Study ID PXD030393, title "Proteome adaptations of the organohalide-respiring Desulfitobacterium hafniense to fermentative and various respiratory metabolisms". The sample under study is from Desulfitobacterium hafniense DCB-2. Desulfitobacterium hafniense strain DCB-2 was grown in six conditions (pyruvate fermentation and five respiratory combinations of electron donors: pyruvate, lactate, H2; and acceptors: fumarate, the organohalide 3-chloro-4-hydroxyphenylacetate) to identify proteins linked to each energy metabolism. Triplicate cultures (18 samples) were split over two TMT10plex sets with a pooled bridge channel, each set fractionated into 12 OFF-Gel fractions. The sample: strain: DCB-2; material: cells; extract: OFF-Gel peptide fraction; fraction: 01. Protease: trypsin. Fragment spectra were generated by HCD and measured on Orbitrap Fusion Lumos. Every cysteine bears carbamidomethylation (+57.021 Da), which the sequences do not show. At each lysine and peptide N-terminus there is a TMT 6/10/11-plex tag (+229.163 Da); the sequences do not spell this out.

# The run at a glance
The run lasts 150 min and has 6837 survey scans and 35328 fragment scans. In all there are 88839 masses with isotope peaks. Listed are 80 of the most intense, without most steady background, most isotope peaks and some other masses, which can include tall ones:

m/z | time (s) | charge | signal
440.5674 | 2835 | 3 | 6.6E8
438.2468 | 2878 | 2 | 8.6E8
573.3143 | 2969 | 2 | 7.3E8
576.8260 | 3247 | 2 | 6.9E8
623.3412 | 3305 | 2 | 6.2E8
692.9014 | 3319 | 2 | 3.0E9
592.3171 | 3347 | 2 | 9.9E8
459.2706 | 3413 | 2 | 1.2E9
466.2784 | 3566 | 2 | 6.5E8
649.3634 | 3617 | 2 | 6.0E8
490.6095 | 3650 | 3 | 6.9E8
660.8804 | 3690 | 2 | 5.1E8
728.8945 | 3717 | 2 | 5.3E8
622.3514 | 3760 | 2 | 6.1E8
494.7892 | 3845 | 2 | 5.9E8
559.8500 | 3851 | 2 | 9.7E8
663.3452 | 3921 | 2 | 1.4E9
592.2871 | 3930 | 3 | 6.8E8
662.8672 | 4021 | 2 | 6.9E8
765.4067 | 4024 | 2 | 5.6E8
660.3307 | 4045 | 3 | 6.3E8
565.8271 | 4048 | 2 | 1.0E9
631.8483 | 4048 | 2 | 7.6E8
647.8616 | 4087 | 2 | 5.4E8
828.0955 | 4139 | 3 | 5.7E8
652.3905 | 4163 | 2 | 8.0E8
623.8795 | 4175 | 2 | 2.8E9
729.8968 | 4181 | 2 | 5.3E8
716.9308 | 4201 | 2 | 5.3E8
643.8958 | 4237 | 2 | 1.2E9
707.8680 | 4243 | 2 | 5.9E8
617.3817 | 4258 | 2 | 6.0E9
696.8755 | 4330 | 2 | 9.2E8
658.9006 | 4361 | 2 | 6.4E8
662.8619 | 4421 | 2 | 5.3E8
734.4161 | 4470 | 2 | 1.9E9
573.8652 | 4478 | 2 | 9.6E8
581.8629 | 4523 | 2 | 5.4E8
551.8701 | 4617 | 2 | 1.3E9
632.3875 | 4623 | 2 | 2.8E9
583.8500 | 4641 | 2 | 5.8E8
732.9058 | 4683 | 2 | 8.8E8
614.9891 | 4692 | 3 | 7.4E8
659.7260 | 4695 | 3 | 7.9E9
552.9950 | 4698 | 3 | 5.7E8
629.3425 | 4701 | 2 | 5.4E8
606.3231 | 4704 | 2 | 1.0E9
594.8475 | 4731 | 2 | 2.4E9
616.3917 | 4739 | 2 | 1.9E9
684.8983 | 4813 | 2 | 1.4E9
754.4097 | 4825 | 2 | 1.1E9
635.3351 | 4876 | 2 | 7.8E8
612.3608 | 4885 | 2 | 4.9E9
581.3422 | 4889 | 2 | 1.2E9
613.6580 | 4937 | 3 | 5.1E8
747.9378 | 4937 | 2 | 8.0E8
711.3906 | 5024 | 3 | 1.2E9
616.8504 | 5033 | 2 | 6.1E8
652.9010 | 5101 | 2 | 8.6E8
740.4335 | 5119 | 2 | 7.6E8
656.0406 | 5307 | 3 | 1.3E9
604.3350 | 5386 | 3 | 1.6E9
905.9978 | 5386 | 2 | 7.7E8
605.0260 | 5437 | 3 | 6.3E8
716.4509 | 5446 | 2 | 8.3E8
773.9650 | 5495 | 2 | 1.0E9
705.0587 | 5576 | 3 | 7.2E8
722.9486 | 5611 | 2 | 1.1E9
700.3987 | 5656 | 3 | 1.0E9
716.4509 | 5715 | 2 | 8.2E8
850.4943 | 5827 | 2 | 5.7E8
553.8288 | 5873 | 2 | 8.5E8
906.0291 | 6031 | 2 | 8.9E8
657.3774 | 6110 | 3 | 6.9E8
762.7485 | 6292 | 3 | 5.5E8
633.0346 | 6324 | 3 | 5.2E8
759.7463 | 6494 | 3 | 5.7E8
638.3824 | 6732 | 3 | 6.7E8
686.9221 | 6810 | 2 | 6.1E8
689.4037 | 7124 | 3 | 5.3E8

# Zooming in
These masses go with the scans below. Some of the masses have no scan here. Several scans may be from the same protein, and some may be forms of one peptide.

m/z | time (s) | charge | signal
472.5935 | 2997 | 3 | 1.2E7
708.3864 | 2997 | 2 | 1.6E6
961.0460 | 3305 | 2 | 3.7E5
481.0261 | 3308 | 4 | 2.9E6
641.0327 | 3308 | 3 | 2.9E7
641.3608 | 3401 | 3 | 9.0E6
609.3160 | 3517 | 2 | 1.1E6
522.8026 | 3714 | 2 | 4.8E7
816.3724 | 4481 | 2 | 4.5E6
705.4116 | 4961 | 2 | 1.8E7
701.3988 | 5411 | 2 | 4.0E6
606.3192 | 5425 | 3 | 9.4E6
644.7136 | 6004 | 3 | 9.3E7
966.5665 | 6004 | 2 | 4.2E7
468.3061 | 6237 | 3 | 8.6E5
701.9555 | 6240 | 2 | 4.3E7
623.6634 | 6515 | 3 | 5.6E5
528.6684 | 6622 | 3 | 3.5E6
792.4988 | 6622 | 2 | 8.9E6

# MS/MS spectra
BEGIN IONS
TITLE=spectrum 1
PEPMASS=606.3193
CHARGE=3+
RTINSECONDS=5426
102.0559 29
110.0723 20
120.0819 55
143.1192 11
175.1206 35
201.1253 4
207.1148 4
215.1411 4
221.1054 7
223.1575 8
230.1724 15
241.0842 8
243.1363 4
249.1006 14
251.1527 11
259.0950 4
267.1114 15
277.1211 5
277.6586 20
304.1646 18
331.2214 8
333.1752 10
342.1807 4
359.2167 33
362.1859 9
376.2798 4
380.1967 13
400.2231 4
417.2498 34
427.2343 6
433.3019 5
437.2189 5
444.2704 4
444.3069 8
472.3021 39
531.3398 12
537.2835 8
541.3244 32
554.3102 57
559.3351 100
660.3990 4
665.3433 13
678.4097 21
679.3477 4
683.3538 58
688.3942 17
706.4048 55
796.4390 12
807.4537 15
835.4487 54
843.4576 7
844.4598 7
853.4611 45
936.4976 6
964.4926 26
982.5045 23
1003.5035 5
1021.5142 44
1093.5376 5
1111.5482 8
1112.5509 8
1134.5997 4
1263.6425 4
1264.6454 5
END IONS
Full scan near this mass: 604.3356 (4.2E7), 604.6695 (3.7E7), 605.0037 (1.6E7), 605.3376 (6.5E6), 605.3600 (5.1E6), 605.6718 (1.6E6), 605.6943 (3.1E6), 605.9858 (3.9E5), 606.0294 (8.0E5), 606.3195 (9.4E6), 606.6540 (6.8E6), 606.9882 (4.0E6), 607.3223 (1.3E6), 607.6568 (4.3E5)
Call: ELSFEEGIEHLER
Estimated probability: 0.99
Lower-ranked matches: -
Protein: Exodeoxyribonuclease 7 small subunit (xseB, Q24V01)
Ion assignments: {"175.1206": "y(1)", "304.1646": "y(2)", "417.2498": "y(3)", "554.3102": "y(4)", "277.6586": "y(4)++", "683.3538": "y(5)", "342.1807": "y(5)++", "796.4390": "y(6)", "853.4611": "y(7)", "427.2343": "y(7)++", "982.5045": "y(8)", "1111.5482": "y(9)", "359.2167": "b(1)", "472.3021": "b(2)", "559.3351": "b(3)", "706.4048": "b(4)", "835.4487": "b(5)", "964.4926": "b(6)", "1021.5142": "b(7)", "1134.5997": "b(8)", "1263.6425": "b(9)", "400.2231": "y(3)-NH3", "537.2835": "y(4)-NH3", "665.3433": "y(5)-H2O", "333.1752": "y(5)-H2O++", "1093.5376": "y(9)-H2O", "541.3244": "b(3)-H2O", "688.3942": "b(4)-H2O", "1003.5035": "b(7)-H2O", "331.2214": "a(1)", "444.3069": "a(2)", "531.3398": "a(3)", "678.4097": "a(4)", "807.4537": "a(5)", "936.4976": "a(6)", "201.1253": "int. LS", "215.1411": "int. IE-CO", "223.1575": "int. HL-CO", "241.0842": "int. EE-H2O", "243.1363": "int. IE", "249.1006": "int. EH-H2O", "251.1527": "int. HL", "259.0950": "int. EE", "267.1114": "int. EH", "277.1211": "int. FE", "362.1859": "int. IEH-H2O", "380.1967": "int. IEH", "437.2189": "int. GIEH", "102.0559": "immonium E", "110.0723": "immonium H", "120.0819": "immonium F", "230.1724": "intact tag", "1112.5509": "y(9) isotope", "1264.6454": "b(9) isotope"}

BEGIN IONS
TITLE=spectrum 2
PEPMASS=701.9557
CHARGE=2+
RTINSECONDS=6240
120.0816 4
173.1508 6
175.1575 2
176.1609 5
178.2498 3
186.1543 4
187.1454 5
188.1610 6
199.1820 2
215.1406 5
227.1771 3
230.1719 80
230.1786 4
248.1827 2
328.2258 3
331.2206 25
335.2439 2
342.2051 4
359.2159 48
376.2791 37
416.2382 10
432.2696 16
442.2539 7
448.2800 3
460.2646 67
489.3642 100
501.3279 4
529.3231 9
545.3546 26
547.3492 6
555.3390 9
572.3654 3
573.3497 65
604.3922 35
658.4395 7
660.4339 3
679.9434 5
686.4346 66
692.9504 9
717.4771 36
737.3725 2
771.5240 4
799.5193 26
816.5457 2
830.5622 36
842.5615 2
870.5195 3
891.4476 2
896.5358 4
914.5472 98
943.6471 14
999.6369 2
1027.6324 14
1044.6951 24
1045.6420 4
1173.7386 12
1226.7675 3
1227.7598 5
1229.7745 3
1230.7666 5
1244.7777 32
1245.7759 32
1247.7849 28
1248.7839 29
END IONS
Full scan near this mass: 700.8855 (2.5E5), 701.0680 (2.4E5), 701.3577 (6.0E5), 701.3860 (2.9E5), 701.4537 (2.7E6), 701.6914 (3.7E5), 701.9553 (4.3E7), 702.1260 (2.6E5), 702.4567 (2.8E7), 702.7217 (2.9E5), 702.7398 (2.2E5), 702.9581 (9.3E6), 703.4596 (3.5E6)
Call: ETILLDLK
Estimated probability: 0.99
Lower-ranked matches: -
Protein: Ribosomal silencing factor RsfS (rsfS, B8FUR4)
Ion assignments: {"376.2791": "y(1)", "489.3642": "y(2)", "604.3922": "y(3)", "717.4771": "y(4)", "830.5622": "y(5)", "943.6471": "y(6)", "1044.6951": "y(7)", "359.2159": "b(1)", "460.2646": "b(2)", "573.3497": "b(3)", "686.4346": "b(4)", "799.5193": "b(5)", "914.5472": "b(6)", "1027.6324": "b(7)", "442.2539": "b(2)-H2O", "555.3390": "b(3)-H2O", "896.5358": "b(6)-H2O", "331.2206": "a(1)", "432.2696": "a(2)", "545.3546": "a(3)", "658.4395": "a(4)", "771.5240": "a(5)", "999.6369": "a(7)", "692.9504": "precursor-H2O++", "187.1454": "int. TI-CO", "199.1820": "int. IL-CO", "215.1406": "int. TI", "227.1771": "int. IL", "328.2258": "int. TIL", "342.2051": "int. LLD", "230.1719": "intact tag"}

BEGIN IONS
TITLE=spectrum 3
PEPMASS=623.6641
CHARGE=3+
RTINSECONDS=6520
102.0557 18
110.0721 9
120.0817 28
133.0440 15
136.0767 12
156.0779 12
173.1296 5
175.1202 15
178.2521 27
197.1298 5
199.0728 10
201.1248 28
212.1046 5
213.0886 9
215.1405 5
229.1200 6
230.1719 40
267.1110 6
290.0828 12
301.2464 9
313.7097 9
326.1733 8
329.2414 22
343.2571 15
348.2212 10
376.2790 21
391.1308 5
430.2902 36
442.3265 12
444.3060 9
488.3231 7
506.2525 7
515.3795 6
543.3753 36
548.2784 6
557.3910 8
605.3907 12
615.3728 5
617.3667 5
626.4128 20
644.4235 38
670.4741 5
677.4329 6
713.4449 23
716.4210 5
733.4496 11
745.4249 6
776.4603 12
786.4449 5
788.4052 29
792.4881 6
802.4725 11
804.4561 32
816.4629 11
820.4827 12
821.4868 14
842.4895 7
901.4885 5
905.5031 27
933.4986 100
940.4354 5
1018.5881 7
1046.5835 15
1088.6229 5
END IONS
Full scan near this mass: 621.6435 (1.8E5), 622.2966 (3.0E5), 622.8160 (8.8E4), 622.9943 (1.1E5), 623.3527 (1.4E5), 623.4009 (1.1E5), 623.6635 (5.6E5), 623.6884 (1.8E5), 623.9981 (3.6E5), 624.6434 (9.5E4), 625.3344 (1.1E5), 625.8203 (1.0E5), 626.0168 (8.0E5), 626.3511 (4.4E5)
Call: M[Oxidation]EFAESIAQELSLR
Estimated probability: 0.90
Lower-ranked matches: -
Protein: RNA binding S1 domain protein (Dhaf_1388, B8G2C6)
Ion assignments: {"175.1202": "y(1)", "488.3231": "y(4)", "617.3667": "y(5)", "745.4249": "y(6)", "816.4629": "y(7)", "506.2525": "b(2)", "940.4354": "b(6)", "102.0557": "immonium E", "120.0817": "immonium F", "230.1719": "intact tag"}

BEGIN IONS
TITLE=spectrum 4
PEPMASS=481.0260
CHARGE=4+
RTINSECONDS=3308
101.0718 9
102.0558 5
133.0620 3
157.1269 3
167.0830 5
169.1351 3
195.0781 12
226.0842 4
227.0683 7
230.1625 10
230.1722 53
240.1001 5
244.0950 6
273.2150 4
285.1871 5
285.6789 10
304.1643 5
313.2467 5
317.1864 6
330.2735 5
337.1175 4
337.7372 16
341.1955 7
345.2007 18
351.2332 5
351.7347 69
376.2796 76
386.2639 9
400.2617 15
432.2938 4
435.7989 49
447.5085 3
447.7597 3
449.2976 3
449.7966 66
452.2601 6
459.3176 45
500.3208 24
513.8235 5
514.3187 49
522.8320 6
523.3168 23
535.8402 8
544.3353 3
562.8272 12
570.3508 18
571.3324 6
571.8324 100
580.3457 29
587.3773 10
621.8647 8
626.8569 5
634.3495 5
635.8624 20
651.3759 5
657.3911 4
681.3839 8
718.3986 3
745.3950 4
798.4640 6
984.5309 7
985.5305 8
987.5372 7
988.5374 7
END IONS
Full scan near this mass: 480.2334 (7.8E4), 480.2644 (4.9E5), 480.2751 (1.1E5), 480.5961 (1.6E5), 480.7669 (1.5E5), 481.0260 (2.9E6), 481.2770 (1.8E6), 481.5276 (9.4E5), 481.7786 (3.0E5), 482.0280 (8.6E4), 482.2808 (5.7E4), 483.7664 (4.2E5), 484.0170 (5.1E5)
Call: DKPVEDQQM[Oxidation]K
Estimated probability: 0.99
Lower-ranked matches: -
Protein: Peptidyl-prolyl cis-trans isomerase (Dhaf_2997, B8FYU7)
Ion assignments: {"376.2796": "y(1)", "523.3168": "y(2)", "651.3759": "y(3)", "345.2007": "b(1)", "351.7347": "b(2)++", "400.2617": "b(3)++", "449.7966": "b(4)++", "514.3187": "b(5)++", "571.8324": "b(6)++", "635.8624": "b(7)++", "459.3176": "y(2)-CH4SO", "587.3773": "y(3)-CH4SO", "634.3495": "y(3)-NH3", "562.8272": "b(6)-H2O++", "626.8569": "b(7)-H2O++", "244.0950": "int. DQ", "101.0718": "immonium Q", "102.0558": "immonium E", "230.1722": "intact tag"}

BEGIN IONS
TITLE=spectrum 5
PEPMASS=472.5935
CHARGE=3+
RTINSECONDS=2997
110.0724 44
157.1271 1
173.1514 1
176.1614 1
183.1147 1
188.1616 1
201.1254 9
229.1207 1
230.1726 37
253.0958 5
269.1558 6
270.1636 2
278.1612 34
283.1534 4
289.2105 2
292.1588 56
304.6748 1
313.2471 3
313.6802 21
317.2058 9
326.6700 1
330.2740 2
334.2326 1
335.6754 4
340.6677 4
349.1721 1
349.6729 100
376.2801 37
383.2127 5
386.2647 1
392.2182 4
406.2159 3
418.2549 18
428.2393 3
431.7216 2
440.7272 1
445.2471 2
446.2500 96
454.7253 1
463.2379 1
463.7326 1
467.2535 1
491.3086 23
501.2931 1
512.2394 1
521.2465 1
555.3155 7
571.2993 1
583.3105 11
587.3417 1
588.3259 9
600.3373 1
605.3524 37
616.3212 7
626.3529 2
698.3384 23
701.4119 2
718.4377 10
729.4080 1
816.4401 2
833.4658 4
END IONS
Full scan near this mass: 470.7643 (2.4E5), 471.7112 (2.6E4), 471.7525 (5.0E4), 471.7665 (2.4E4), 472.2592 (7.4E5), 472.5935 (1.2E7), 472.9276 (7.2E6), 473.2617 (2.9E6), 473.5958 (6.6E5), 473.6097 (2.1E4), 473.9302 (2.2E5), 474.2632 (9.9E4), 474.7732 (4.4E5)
Call: SEHDLNDK
Estimated probability: 0.99
Lower-ranked matches: -
Protein: Peptidyl-prolyl cis-trans isomerase (Dhaf_2997, B8FYU7)
Ion assignments: {"376.2801": "y(1)", "491.3086": "y(2)", "605.3524": "y(3)", "718.4377": "y(4)", "833.4658": "y(5)", "317.2058": "b(1)", "446.2500": "b(2)", "583.3105": "b(3)", "292.1588": "b(3)++", "698.3384": "b(4)", "349.6729": "b(4)++", "406.2159": "b(5)++", "463.2379": "b(6)++", "587.3417": "y(3)-H2O", "588.3259": "y(3)-NH3", "701.4119": "y(4)-NH3", "816.4401": "y(5)-NH3", "428.2393": "b(2)-H2O", "283.1534": "b(3)-H2O++", "340.6677": "b(4)-H2O++", "454.7253": "b(6)-NH3++", "512.2394": "b(7)-NH3++", "289.2105": "a(1)", "418.2549": "a(2)", "555.3155": "a(3)", "201.1254": "int. DL-CO", "229.1207": "int. DL", "253.0958": "int. HD", "110.0724": "immonium H", "230.1726": "intact tag"}

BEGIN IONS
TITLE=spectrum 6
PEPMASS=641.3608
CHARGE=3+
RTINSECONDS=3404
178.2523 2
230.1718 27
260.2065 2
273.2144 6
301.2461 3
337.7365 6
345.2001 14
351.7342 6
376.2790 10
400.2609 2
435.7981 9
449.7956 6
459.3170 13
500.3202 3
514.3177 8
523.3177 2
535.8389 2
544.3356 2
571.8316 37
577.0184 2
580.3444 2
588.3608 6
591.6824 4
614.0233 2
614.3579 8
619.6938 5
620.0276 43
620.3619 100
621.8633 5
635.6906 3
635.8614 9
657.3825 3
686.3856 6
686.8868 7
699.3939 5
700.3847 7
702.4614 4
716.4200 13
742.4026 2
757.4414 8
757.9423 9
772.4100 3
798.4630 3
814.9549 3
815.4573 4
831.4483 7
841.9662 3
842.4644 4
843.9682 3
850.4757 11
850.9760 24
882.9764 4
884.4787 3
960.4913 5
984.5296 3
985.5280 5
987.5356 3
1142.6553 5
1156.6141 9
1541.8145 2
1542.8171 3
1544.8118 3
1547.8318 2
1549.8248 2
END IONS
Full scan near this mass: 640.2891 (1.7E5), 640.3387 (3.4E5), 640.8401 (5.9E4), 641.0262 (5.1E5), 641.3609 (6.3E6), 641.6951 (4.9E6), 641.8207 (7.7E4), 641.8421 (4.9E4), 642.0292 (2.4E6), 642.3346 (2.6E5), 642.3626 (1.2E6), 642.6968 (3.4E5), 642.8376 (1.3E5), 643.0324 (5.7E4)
Relative to scan 4, the neutral mass is about 0.99 Da heavier. Recurring here: scan 4's b(2)++, b(3)++, b(4)++, b(5)++, b(6)++, b(7)++, y(1) and y(2).
Call: DKPVEDQQ[Deamidated]M[Oxidation]K
Estimated probability: 0.90
Lower-ranked matches: DKPVEDQ[Deamidated]QM[Oxidation]K, probability 0.10
These differ only in where the modification sits.
Protein: Peptidyl-prolyl cis-trans isomerase (Dhaf_2997, B8FYU7)
Ion assignments for the first candidate: {"376.2790": "y(1)", "523.3177": "y(2)", "345.2001": "b(1)", "702.4614": "b(2)", "351.7342": "b(2)++", "400.2609": "b(3)++", "449.7956": "b(4)++", "514.3177": "b(5)++", "1142.6553": "b(6)", "571.8316": "b(6)++", "635.8614": "b(7)++", "700.3847": "b(8)++", "459.3170": "y(2)-CH4SO", "588.3608": "y(3)-CH4SO", "716.4200": "y(4)-CH4SO", "831.4483": "y(5)-CH4SO", "960.4913": "y(6)-CH4SO", "1156.6141": "y(8)-CH4SO", "620.0276": "precursor-CH4SO+++", "635.6906": "precursor-NH3+++", "230.1718": "intact tag"}

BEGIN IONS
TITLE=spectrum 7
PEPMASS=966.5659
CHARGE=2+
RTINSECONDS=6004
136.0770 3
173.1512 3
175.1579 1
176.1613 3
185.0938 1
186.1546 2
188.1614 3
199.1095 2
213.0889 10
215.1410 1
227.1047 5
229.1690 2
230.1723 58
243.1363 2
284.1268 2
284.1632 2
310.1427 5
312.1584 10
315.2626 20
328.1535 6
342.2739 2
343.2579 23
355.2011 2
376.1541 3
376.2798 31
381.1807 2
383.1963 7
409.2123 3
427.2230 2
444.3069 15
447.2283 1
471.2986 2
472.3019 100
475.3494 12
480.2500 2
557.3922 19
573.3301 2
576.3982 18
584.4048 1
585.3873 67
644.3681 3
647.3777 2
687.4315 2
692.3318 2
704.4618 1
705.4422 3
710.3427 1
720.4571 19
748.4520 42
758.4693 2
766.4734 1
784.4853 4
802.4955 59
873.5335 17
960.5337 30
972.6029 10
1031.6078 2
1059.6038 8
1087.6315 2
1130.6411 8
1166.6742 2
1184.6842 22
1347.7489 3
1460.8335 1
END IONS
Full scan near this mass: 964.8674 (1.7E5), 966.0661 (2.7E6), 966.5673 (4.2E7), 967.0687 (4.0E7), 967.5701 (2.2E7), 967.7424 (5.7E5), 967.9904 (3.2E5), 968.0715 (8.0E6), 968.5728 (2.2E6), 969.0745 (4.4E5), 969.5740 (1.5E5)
Call: IELYPDVAPETVK
Estimated probability: 0.99
Lower-ranked matches: -
Protein: Peptidyl-prolyl cis-trans isomerase (Dhaf_2997, B8FYU7)
Ion assignments: {"376.2798": "y(1)", "475.3494": "y(2)", "576.3982": "y(3)", "705.4422": "y(4)", "802.4955": "y(5)", "873.5335": "y(6)", "972.6029": "y(7)", "1087.6315": "y(8)", "1184.6842": "y(9)", "1347.7489": "y(10)", "1460.8335": "y(11)", "343.2579": "b(1)", "472.3019": "b(2)", "585.3873": "b(3)", "748.4520": "b(4)", "960.5337": "b(6)", "1059.6038": "b(7)", "1130.6411": "b(8)", "687.4315": "y(4)-H2O", "784.4853": "y(5)-H2O", "1166.6742": "y(9)-H2O", "315.2626": "a(1)", "444.3069": "a(2)", "557.3922": "a(3)", "720.4571": "a(4)", "1031.6078": "a(7)", "185.0938": "int. PD-CO", "199.1095": "int. PE-CO", "213.0889": "int. PD", "215.1410": "int. EL-CO", "227.1047": "int. PE", "243.1363": "int. EL", "310.1427": "int. PET-H2O", "312.1584": "int. PDV", "328.1535": "int. PET", "376.1541": "int. YPD", "383.1963": "int. PDVA", "427.2230": "int. PETV", "480.2500": "int. PDVAP", "136.0770": "immonium Y", "230.1723": "intact tag"}

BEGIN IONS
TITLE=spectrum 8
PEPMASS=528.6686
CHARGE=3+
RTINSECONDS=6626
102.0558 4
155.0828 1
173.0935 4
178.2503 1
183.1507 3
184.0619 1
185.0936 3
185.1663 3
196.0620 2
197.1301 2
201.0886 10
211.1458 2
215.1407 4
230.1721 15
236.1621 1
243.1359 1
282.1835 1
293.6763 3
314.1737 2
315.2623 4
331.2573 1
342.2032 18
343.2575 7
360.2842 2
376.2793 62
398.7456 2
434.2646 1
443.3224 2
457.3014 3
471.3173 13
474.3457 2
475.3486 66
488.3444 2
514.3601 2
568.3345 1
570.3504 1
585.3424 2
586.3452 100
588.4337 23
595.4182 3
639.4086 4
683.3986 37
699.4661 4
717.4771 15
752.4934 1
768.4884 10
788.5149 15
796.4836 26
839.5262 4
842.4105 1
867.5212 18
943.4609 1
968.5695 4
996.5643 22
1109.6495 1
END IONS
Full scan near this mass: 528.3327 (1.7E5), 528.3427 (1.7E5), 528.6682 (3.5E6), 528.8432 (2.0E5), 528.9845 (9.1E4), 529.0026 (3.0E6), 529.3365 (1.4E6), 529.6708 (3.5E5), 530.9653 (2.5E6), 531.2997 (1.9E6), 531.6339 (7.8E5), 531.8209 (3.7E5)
Call: LQDPLAELVK
Estimated probability: 0.99
Lower-ranked matches: -
Protein: RNA binding S1 domain protein (Dhaf_1388, B8G2C6)
Ion assignments: {"376.2793": "y(1)", "475.3486": "y(2)", "588.4337": "y(3)", "717.4771": "y(4)", "788.5149": "y(5)", "343.2575": "b(1)", "471.3173": "b(2)", "586.3452": "b(3)", "683.3986": "b(4)", "796.4836": "b(5)", "867.5212": "b(6)", "996.5643": "b(7)", "1109.6495": "b(8)", "699.4661": "y(4)-H2O", "568.3345": "b(3)-H2O", "315.2623": "a(1)", "443.3224": "a(2)", "768.4884": "a(5)", "839.5262": "a(6)", "968.5695": "a(7)", "173.0935": "int. AE-CO", "183.1507": "int. PL-CO", "201.0886": "int. AE", "211.1458": "int. PL", "215.1407": "int. EL-CO", "243.1359": "int. EL", "282.1835": "int. PLA", "314.1737": "int. LAE", "342.2032": "int. ELV", "102.0558": "immonium E", "230.1721": "intact tag"}

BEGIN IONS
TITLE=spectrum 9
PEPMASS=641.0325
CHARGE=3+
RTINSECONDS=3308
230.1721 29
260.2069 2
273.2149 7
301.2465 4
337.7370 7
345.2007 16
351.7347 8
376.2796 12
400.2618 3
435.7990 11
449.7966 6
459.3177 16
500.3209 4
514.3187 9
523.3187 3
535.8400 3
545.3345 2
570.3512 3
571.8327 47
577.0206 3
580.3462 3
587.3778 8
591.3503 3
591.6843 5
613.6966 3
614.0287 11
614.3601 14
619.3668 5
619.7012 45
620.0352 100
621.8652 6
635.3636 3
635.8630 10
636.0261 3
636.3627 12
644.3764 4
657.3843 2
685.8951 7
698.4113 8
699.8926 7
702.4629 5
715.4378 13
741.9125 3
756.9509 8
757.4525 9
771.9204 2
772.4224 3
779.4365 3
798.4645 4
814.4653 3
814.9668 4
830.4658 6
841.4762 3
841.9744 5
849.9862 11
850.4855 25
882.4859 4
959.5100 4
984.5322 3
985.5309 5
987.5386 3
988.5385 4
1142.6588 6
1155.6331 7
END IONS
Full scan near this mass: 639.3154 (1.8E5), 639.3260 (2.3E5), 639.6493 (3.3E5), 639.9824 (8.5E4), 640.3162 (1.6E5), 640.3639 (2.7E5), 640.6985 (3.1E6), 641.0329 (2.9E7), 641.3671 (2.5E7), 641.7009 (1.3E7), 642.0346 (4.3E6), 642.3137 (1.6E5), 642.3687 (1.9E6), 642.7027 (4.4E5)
Same neutral mass as scan 4, in a different charge state and at about the same time. Recurring here: scan 4's b(2)++, b(3)++, b(4)++, b(5)++, b(6)++, b(7)++, y(1) and y(2).
Call: DKPVEDQQM[Oxidation]K
Estimated probability: 0.99
Lower-ranked matches: -
Protein: Peptidyl-prolyl cis-trans isomerase (Dhaf_2997, B8FYU7)
Ion assignments: {"376.2796": "y(1)", "523.3187": "y(2)", "779.4365": "y(4)", "345.2007": "b(1)", "702.4629": "b(2)", "351.7347": "b(2)++", "400.2618": "b(3)++", "449.7966": "b(4)++", "514.3187": "b(5)++", "1142.6588": "b(6)", "571.8327": "b(6)++", "635.8630": "b(7)++", "699.8926": "b(8)++", "459.3177": "y(2)-CH4SO", "587.3778": "y(3)-CH4SO", "715.4378": "y(4)-CH4SO", "830.4658": "y(5)-CH4SO", "959.5100": "y(6)-CH4SO", "1155.6331": "y(8)-CH4SO", "619.7012": "precursor-CH4SO+++", "635.3636": "precursor-NH3+++", "230.1721": "intact tag", "636.3627": "b(7)++ isotope"}

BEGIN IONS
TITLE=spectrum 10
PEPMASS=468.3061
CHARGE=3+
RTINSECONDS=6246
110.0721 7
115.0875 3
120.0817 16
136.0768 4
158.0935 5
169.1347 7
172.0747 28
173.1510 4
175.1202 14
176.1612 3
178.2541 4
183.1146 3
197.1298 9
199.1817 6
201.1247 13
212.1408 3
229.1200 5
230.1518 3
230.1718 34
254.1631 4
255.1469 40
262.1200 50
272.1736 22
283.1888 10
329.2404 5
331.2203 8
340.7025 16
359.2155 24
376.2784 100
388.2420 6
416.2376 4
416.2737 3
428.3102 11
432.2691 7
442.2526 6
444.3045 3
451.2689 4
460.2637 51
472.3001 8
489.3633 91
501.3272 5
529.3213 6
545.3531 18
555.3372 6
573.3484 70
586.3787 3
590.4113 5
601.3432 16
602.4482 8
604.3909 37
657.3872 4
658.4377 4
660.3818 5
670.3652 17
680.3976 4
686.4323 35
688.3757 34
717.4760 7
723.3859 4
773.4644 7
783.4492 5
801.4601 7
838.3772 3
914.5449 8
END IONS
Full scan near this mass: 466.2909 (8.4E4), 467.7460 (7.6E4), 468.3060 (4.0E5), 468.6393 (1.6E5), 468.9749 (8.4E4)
The same neutral mass as scan 2, in a different charge state and at about the same time. Recurring here: scan 2's b(2), b(3), b(4), b(6), y(1), y(2), y(3) and y(4).
Call: ETILLDLK
Estimated probability: 0.99
Lower-ranked matches: -
Protein: Ribosomal silencing factor RsfS (rsfS, B8FUR4)
Ion assignments: {"376.2784": "y(1)", "489.3633": "y(2)", "604.3909": "y(3)", "717.4760": "y(4)", "359.2155": "b(1)", "460.2637": "b(2)", "573.3484": "b(3)", "686.4323": "b(4)", "914.5449": "b(6)", "586.3787": "y(3)-H2O", "442.2526": "b(2)-H2O", "555.3372": "b(3)-H2O", "331.2203": "a(1)", "432.2691": "a(2)", "545.3531": "a(3)", "658.4377": "a(4)", "201.1247": "int. LD-CO", "229.1200": "int. LD", "230.1718": "intact tag"}

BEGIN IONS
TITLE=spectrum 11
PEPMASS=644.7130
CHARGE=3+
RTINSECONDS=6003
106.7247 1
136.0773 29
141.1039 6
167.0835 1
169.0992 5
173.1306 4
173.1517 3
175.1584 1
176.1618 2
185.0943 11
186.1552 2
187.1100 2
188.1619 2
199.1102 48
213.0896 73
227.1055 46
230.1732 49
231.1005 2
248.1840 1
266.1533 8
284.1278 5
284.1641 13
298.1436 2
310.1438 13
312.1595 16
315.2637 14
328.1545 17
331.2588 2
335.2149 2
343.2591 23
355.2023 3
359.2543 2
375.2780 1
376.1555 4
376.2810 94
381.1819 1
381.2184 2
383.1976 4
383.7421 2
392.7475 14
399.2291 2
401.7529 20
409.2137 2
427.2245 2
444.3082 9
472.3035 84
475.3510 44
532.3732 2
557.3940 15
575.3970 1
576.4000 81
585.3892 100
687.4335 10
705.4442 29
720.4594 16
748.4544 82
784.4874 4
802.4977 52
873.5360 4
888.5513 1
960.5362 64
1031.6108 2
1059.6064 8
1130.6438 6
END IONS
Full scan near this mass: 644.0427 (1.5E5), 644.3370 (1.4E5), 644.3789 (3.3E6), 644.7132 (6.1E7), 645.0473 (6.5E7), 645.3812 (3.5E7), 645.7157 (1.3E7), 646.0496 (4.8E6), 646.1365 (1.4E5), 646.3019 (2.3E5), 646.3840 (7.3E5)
Same neutral mass as scan 7, at another charge and at about the same time. The peaks in common include that scan's b(7), b(8), y(1), y(2), y(3), y(4), y(5) and y(6).
Call: IELYPDVAPETVK
Estimated probability: 0.99
Lower-ranked matches: -
Protein: Peptidyl-prolyl cis-trans isomerase (Dhaf_2997, B8FYU7)
Ion assignments: {"376.2810": "y(1)", "475.3510": "y(2)", "576.4000": "y(3)", "705.4442": "y(4)", "802.4977": "y(5)", "401.7529": "y(5)++", "873.5360": "y(6)", "343.2591": "b(1)", "472.3035": "b(2)", "585.3892": "b(3)", "748.4544": "b(4)", "960.5362": "b(6)", "1059.6064": "b(7)", "1130.6438": "b(8)", "359.2543": "y(1)-NH3", "687.4335": "y(4)-H2O", "784.4874": "y(5)-H2O", "392.7475": "y(5)-H2O++", "315.2637": "a(1)", "444.3082": "a(2)", "557.3940": "a(3)", "720.4594": "a(4)", "1031.6108": "a(7)", "141.1039": "int. AP-CO", "169.0992": "int. AP", "185.0943": "int. PD-CO", "199.1102": "int. PE-CO", "213.0896": "int. PD", "227.1055": "int. PE", "231.1005": "int. ET", "298.1436": "int. APE", "310.1438": "int. PET-H2O", "312.1595": "int. PDV", "328.1545": "int. PET", "376.1555": "int. YPD", "383.1976": "int. PDVA", "427.2245": "int. PETV", "136.0773": "immonium Y", "230.1732": "intact tag"}

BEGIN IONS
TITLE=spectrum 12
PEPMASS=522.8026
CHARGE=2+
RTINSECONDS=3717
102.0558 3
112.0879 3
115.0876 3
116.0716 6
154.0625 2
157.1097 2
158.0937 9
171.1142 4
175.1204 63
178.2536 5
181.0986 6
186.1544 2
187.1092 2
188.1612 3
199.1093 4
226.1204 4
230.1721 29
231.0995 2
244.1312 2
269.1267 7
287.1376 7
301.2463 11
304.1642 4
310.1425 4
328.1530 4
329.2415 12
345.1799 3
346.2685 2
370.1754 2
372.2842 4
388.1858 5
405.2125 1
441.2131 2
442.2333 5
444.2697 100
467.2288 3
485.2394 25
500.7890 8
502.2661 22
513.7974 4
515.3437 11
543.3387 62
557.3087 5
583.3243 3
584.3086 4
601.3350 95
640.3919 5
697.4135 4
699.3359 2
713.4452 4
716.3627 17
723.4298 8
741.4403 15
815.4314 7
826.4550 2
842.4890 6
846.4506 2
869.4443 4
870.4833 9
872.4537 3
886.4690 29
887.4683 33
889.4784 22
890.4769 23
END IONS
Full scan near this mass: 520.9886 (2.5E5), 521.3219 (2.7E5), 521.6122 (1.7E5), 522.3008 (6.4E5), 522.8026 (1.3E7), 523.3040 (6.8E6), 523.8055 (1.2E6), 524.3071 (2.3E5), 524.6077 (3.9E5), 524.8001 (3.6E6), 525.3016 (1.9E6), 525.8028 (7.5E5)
Call: VDVPTER
Estimated probability: 0.99
Lower-ranked matches: -
Protein: RNA binding S1 domain protein (Dhaf_1388, B8G2C6)
Ion assignments: {"175.1204": "y(1)", "304.1642": "y(2)", "405.2125": "y(3)", "502.2661": "y(4)", "601.3350": "y(5)", "716.3627": "y(6)", "329.2415": "b(1)", "444.2697": "b(2)", "543.3387": "b(3)", "640.3919": "b(4)", "741.4403": "b(5)", "870.4833": "b(6)", "157.1097": "y(1)-H2O", "158.0937": "y(1)-NH3", "287.1376": "y(2)-NH3", "388.1858": "y(3)-NH3", "485.2394": "y(4)-NH3", "583.3243": "y(5)-H2O", "584.3086": "y(5)-NH3", "699.3359": "y(6)-NH3", "723.4298": "b(5)-H2O", "301.2463": "a(1)", "515.3437": "a(3)", "713.4452": "a(5)", "842.4890": "a(6)", "513.7974": "precursor-H2O++", "171.1142": "int. PT-CO", "181.0986": "int. PT-H2O", "199.1093": "int. PT", "231.0995": "int. TE", "310.1425": "int. PTE-H2O", "328.1530": "int. PTE", "102.0558": "immonium E", "112.0879": "immonium R-NH3", "230.1721": "intact tag"}

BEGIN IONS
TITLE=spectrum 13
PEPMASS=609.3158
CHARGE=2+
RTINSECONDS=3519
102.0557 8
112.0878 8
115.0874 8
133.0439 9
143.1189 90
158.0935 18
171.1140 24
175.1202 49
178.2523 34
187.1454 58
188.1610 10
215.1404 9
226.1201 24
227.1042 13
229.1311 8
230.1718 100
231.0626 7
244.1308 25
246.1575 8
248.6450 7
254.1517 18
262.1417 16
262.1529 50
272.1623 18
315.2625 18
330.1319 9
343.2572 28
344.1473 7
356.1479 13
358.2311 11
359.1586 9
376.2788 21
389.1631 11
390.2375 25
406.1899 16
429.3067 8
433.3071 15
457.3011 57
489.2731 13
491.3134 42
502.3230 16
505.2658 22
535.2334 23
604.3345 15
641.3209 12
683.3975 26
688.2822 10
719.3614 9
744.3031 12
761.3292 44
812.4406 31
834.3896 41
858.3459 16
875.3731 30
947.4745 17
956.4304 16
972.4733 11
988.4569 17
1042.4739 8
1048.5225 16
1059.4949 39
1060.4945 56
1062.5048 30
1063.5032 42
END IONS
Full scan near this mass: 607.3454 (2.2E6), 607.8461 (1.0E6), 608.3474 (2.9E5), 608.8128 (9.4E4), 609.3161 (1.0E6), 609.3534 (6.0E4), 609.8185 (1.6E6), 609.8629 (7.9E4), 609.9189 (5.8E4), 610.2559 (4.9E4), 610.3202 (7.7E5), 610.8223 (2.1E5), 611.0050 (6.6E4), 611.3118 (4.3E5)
Call: LNPEECAR
Estimated probability: 0.99
Lower-ranked matches: -
Protein: RNA binding S1 domain protein (Dhaf_1388, B8G2C6)
Ion assignments: {"175.1202": "y(1)", "246.1575": "y(2)", "406.1899": "y(3)", "535.2334": "y(4)", "761.3292": "y(6)", "875.3731": "y(7)", "343.2572": "b(1)", "457.3011": "b(2)", "683.3975": "b(4)", "812.4406": "b(5)", "972.4733": "b(6)", "158.0935": "y(1)-NH3", "229.1311": "y(2)-NH3", "389.1631": "y(3)-NH3", "744.3031": "y(6)-NH3", "858.3459": "y(7)-NH3", "315.2625": "a(1)", "429.3067": "a(2)", "356.1479": "int. PEE", "102.0557": "immonium E", "112.0878": "immonium R-NH3", "133.0439": "immonium C(cam)", "230.1718": "intact tag"}

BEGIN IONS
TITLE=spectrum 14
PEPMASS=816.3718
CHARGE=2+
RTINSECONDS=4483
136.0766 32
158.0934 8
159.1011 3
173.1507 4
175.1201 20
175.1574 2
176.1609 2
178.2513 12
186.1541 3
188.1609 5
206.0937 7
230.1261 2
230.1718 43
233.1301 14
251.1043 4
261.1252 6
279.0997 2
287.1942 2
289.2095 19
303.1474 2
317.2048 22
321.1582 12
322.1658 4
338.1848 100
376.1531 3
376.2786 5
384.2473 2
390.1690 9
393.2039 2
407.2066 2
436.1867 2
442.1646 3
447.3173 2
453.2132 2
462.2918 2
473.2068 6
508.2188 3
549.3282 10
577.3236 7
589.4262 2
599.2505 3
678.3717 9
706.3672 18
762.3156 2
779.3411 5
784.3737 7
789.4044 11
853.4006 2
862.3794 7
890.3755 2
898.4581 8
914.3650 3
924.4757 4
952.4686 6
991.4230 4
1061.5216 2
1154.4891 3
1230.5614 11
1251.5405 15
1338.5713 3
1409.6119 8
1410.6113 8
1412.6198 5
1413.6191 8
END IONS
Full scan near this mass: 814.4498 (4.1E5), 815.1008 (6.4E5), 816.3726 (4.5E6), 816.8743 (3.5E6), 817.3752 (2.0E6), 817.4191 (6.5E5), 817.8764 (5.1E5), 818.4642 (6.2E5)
Call: SPYEM[Oxidation]YYDYR
Estimated probability: 0.99
Lower-ranked matches: -
Protein: RNA binding S1 domain protein (Dhaf_1388, B8G2C6)
Ion assignments: {"175.1201": "y(1)", "338.1848": "y(2)", "453.2132": "y(3)", "779.3411": "y(5)", "317.2048": "b(1)", "577.3236": "b(3)", "706.3672": "b(4)", "853.4006": "b(5)", "158.0934": "y(1)-NH3", "321.1582": "y(2)-NH3", "436.1867": "y(3)-NH3", "599.2505": "y(4)-NH3", "762.3156": "y(5)-NH3", "862.3794": "y(6)-CH4SO", "991.4230": "y(7)-CH4SO", "1154.4891": "y(8)-CH4SO", "1251.5405": "y(9)-CH4SO", "789.4044": "b(5)-CH4SO", "952.4686": "b(6)-CH4SO", "1230.5614": "b(8)-CH4SO", "289.2095": "a(1)", "549.3282": "a(3)", "678.3717": "a(4)", "784.3737": "precursor-CH4SO++", "233.1301": "int. PY-CO", "251.1043": "int. YD-CO", "261.1252": "int. PY", "279.0997": "int. YD", "390.1690": "int. PYE", "442.1646": "int. YYD", "136.0766": "immonium Y", "230.1718": "intact tag"}

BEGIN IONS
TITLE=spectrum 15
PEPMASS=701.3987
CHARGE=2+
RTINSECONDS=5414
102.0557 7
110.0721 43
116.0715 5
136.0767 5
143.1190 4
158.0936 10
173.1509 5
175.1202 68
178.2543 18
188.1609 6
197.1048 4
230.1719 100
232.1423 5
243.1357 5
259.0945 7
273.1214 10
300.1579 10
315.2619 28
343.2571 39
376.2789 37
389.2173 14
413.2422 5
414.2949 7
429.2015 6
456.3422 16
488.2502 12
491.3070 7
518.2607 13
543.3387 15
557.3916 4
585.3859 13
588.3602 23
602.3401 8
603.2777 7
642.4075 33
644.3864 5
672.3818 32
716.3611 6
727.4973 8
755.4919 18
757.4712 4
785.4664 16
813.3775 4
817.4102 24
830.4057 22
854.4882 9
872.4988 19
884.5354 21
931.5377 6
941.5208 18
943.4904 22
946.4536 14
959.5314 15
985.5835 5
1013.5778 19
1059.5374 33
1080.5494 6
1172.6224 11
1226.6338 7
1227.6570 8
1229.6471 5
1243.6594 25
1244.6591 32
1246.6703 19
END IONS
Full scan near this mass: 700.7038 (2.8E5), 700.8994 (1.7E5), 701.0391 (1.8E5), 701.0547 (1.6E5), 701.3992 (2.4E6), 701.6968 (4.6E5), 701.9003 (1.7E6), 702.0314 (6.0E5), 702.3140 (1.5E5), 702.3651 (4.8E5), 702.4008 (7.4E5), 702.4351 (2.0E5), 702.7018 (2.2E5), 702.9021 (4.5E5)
Call: IIEGIEEVDR
Estimated probability: 0.99
Lower-ranked matches: -
Protein: Peptidyl-prolyl cis-trans isomerase (Dhaf_2997, B8FYU7)
Ion assignments: {"175.1202": "y(1)", "389.2173": "y(3)", "518.2607": "y(4)", "817.4102": "y(7)", "946.4536": "y(8)", "1059.5374": "y(9)", "343.2571": "b(1)", "456.3422": "b(2)", "585.3859": "b(3)", "642.4075": "b(4)", "755.4919": "b(5)", "884.5354": "b(6)", "1013.5778": "b(7)", "158.0936": "y(1)-NH3", "273.1214": "y(2)-NH3", "315.2619": "a(1)", "557.3916": "a(3)", "727.4973": "a(5)", "985.5835": "a(7)", "300.1579": "int. IEG", "413.2422": "int. IEGI", "429.2015": "int. EGIE", "102.0557": "immonium E", "230.1719": "intact tag"}
Probably mixed in: LAEELSSHLNIDETM[Oxidation]R (3+), giving b(2) 414.2949, b(3) 543.3387, b(4) 672.3818, b(5) 785.4664, b(6) 872.4988, b(7) 959.5314

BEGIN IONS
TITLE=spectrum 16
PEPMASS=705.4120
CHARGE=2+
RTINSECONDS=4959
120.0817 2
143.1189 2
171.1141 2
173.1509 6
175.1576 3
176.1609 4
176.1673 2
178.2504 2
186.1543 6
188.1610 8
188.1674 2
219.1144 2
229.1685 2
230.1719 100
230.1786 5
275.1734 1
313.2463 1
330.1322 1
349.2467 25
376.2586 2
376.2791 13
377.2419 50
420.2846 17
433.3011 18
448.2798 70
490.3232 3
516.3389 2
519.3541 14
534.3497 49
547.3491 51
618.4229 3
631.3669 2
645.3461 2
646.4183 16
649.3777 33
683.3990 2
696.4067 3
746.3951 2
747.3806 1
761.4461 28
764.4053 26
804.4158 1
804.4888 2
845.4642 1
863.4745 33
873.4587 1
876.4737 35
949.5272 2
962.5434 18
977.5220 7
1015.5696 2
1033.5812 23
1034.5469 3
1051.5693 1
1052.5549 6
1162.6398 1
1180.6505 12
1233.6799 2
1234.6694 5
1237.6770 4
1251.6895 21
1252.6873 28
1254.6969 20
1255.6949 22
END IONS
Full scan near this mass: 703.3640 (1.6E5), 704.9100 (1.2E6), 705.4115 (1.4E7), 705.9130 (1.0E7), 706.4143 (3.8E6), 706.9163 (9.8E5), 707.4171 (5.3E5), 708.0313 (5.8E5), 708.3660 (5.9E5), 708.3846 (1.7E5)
Call: FAVVDDTGK
Estimated probability: 0.99
Lower-ranked matches: -
Protein: RNA binding S1 domain protein (Dhaf_1388, B8G2C6)
Ion assignments: {"376.2791": "y(1)", "433.3011": "y(2)", "534.3497": "y(3)", "649.3777": "y(4)", "764.4053": "y(5)", "863.4745": "y(6)", "962.5434": "y(7)", "1033.5812": "y(8)", "377.2419": "b(1)", "448.2798": "b(2)", "547.3491": "b(3)", "646.4183": "b(4)", "761.4461": "b(5)", "876.4737": "b(6)", "977.5220": "b(7)", "1034.5469": "b(8)", "516.3389": "y(3)-H2O", "631.3669": "y(4)-H2O", "746.3951": "y(5)-H2O", "747.3806": "y(5)-NH3", "845.4642": "y(6)-H2O", "1015.5696": "y(8)-H2O", "349.2467": "a(1)", "420.2846": "a(2)", "519.3541": "a(3)", "618.4229": "a(4)", "949.5272": "a(7)", "696.4067": "precursor-H2O++", "143.1189": "int. AV-CO", "171.1141": "int. AV", "330.1322": "int. VDD", "120.0817": "immonium F", "230.1719": "intact tag"}

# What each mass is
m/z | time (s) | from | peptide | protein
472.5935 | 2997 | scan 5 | SEHDLNDK | Peptidyl-prolyl cis-trans isomerase (B8FYU7)
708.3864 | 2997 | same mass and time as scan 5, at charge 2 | SEHDLNDK | Peptidyl-prolyl cis-trans isomerase (B8FYU7)
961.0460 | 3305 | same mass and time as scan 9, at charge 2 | DKPVEDQQM[Oxidation]K | Peptidyl-prolyl cis-trans isomerase (B8FYU7)
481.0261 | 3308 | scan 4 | DKPVEDQQM[Oxidation]K | Peptidyl-prolyl cis-trans isomerase (B8FYU7)
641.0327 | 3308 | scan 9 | DKPVEDQQM[Oxidation]K | Peptidyl-prolyl cis-trans isomerase (B8FYU7)
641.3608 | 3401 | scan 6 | DKPVEDQQ[Deamidated]M[Oxidation]K (site uncertain) | Peptidyl-prolyl cis-trans isomerase (B8FYU7)
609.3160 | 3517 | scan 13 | LNPEECAR | RNA binding S1 domain protein (B8G2C6)
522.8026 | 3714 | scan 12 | VDVPTER | RNA binding S1 domain protein (B8G2C6)
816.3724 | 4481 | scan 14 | SPYEM[Oxidation]YYDYR | RNA binding S1 domain protein (B8G2C6)
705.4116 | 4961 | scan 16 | FAVVDDTGK | RNA binding S1 domain protein (B8G2C6)
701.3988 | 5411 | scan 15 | IIEGIEEVDR | Peptidyl-prolyl cis-trans isomerase (B8FYU7)
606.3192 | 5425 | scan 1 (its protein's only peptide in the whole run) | ELSFEEGIEHLER | xseB (rests on one peptide)
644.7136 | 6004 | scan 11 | IELYPDVAPETVK | Peptidyl-prolyl cis-trans isomerase (B8FYU7)
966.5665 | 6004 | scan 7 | IELYPDVAPETVK | Peptidyl-prolyl cis-trans isomerase (B8FYU7)
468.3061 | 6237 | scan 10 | ETILLDLK | rsfS
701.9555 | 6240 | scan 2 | ETILLDLK | rsfS
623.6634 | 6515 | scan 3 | M[Oxidation]EFAESIAQELSLR | RNA binding S1 domain protein (B8G2C6)
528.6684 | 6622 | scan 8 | LQDPLAELVK | RNA binding S1 domain protein (B8G2C6)
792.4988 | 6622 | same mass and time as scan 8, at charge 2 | LQDPLAELVK | RNA binding S1 domain protein (B8G2C6)

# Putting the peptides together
- Scans 3, 8, 12, 13, 14 and 16: 6 peptides of RNA binding S1 domain protein (Dhaf_1388, B8G2C6). These scans cover residues 1-14, 199-208, 235-241, 327-335, 436-445 and 590-597 of its 721 residues.
- Scans 4, 5, 6, 7, 9, 11 and 15: 4 peptides of Peptidyl-prolyl cis-trans isomerase (Dhaf_2997, B8FYU7). These scans cover residues 2-9, 25-37, 134-143 and 153-162 of its 169 residues.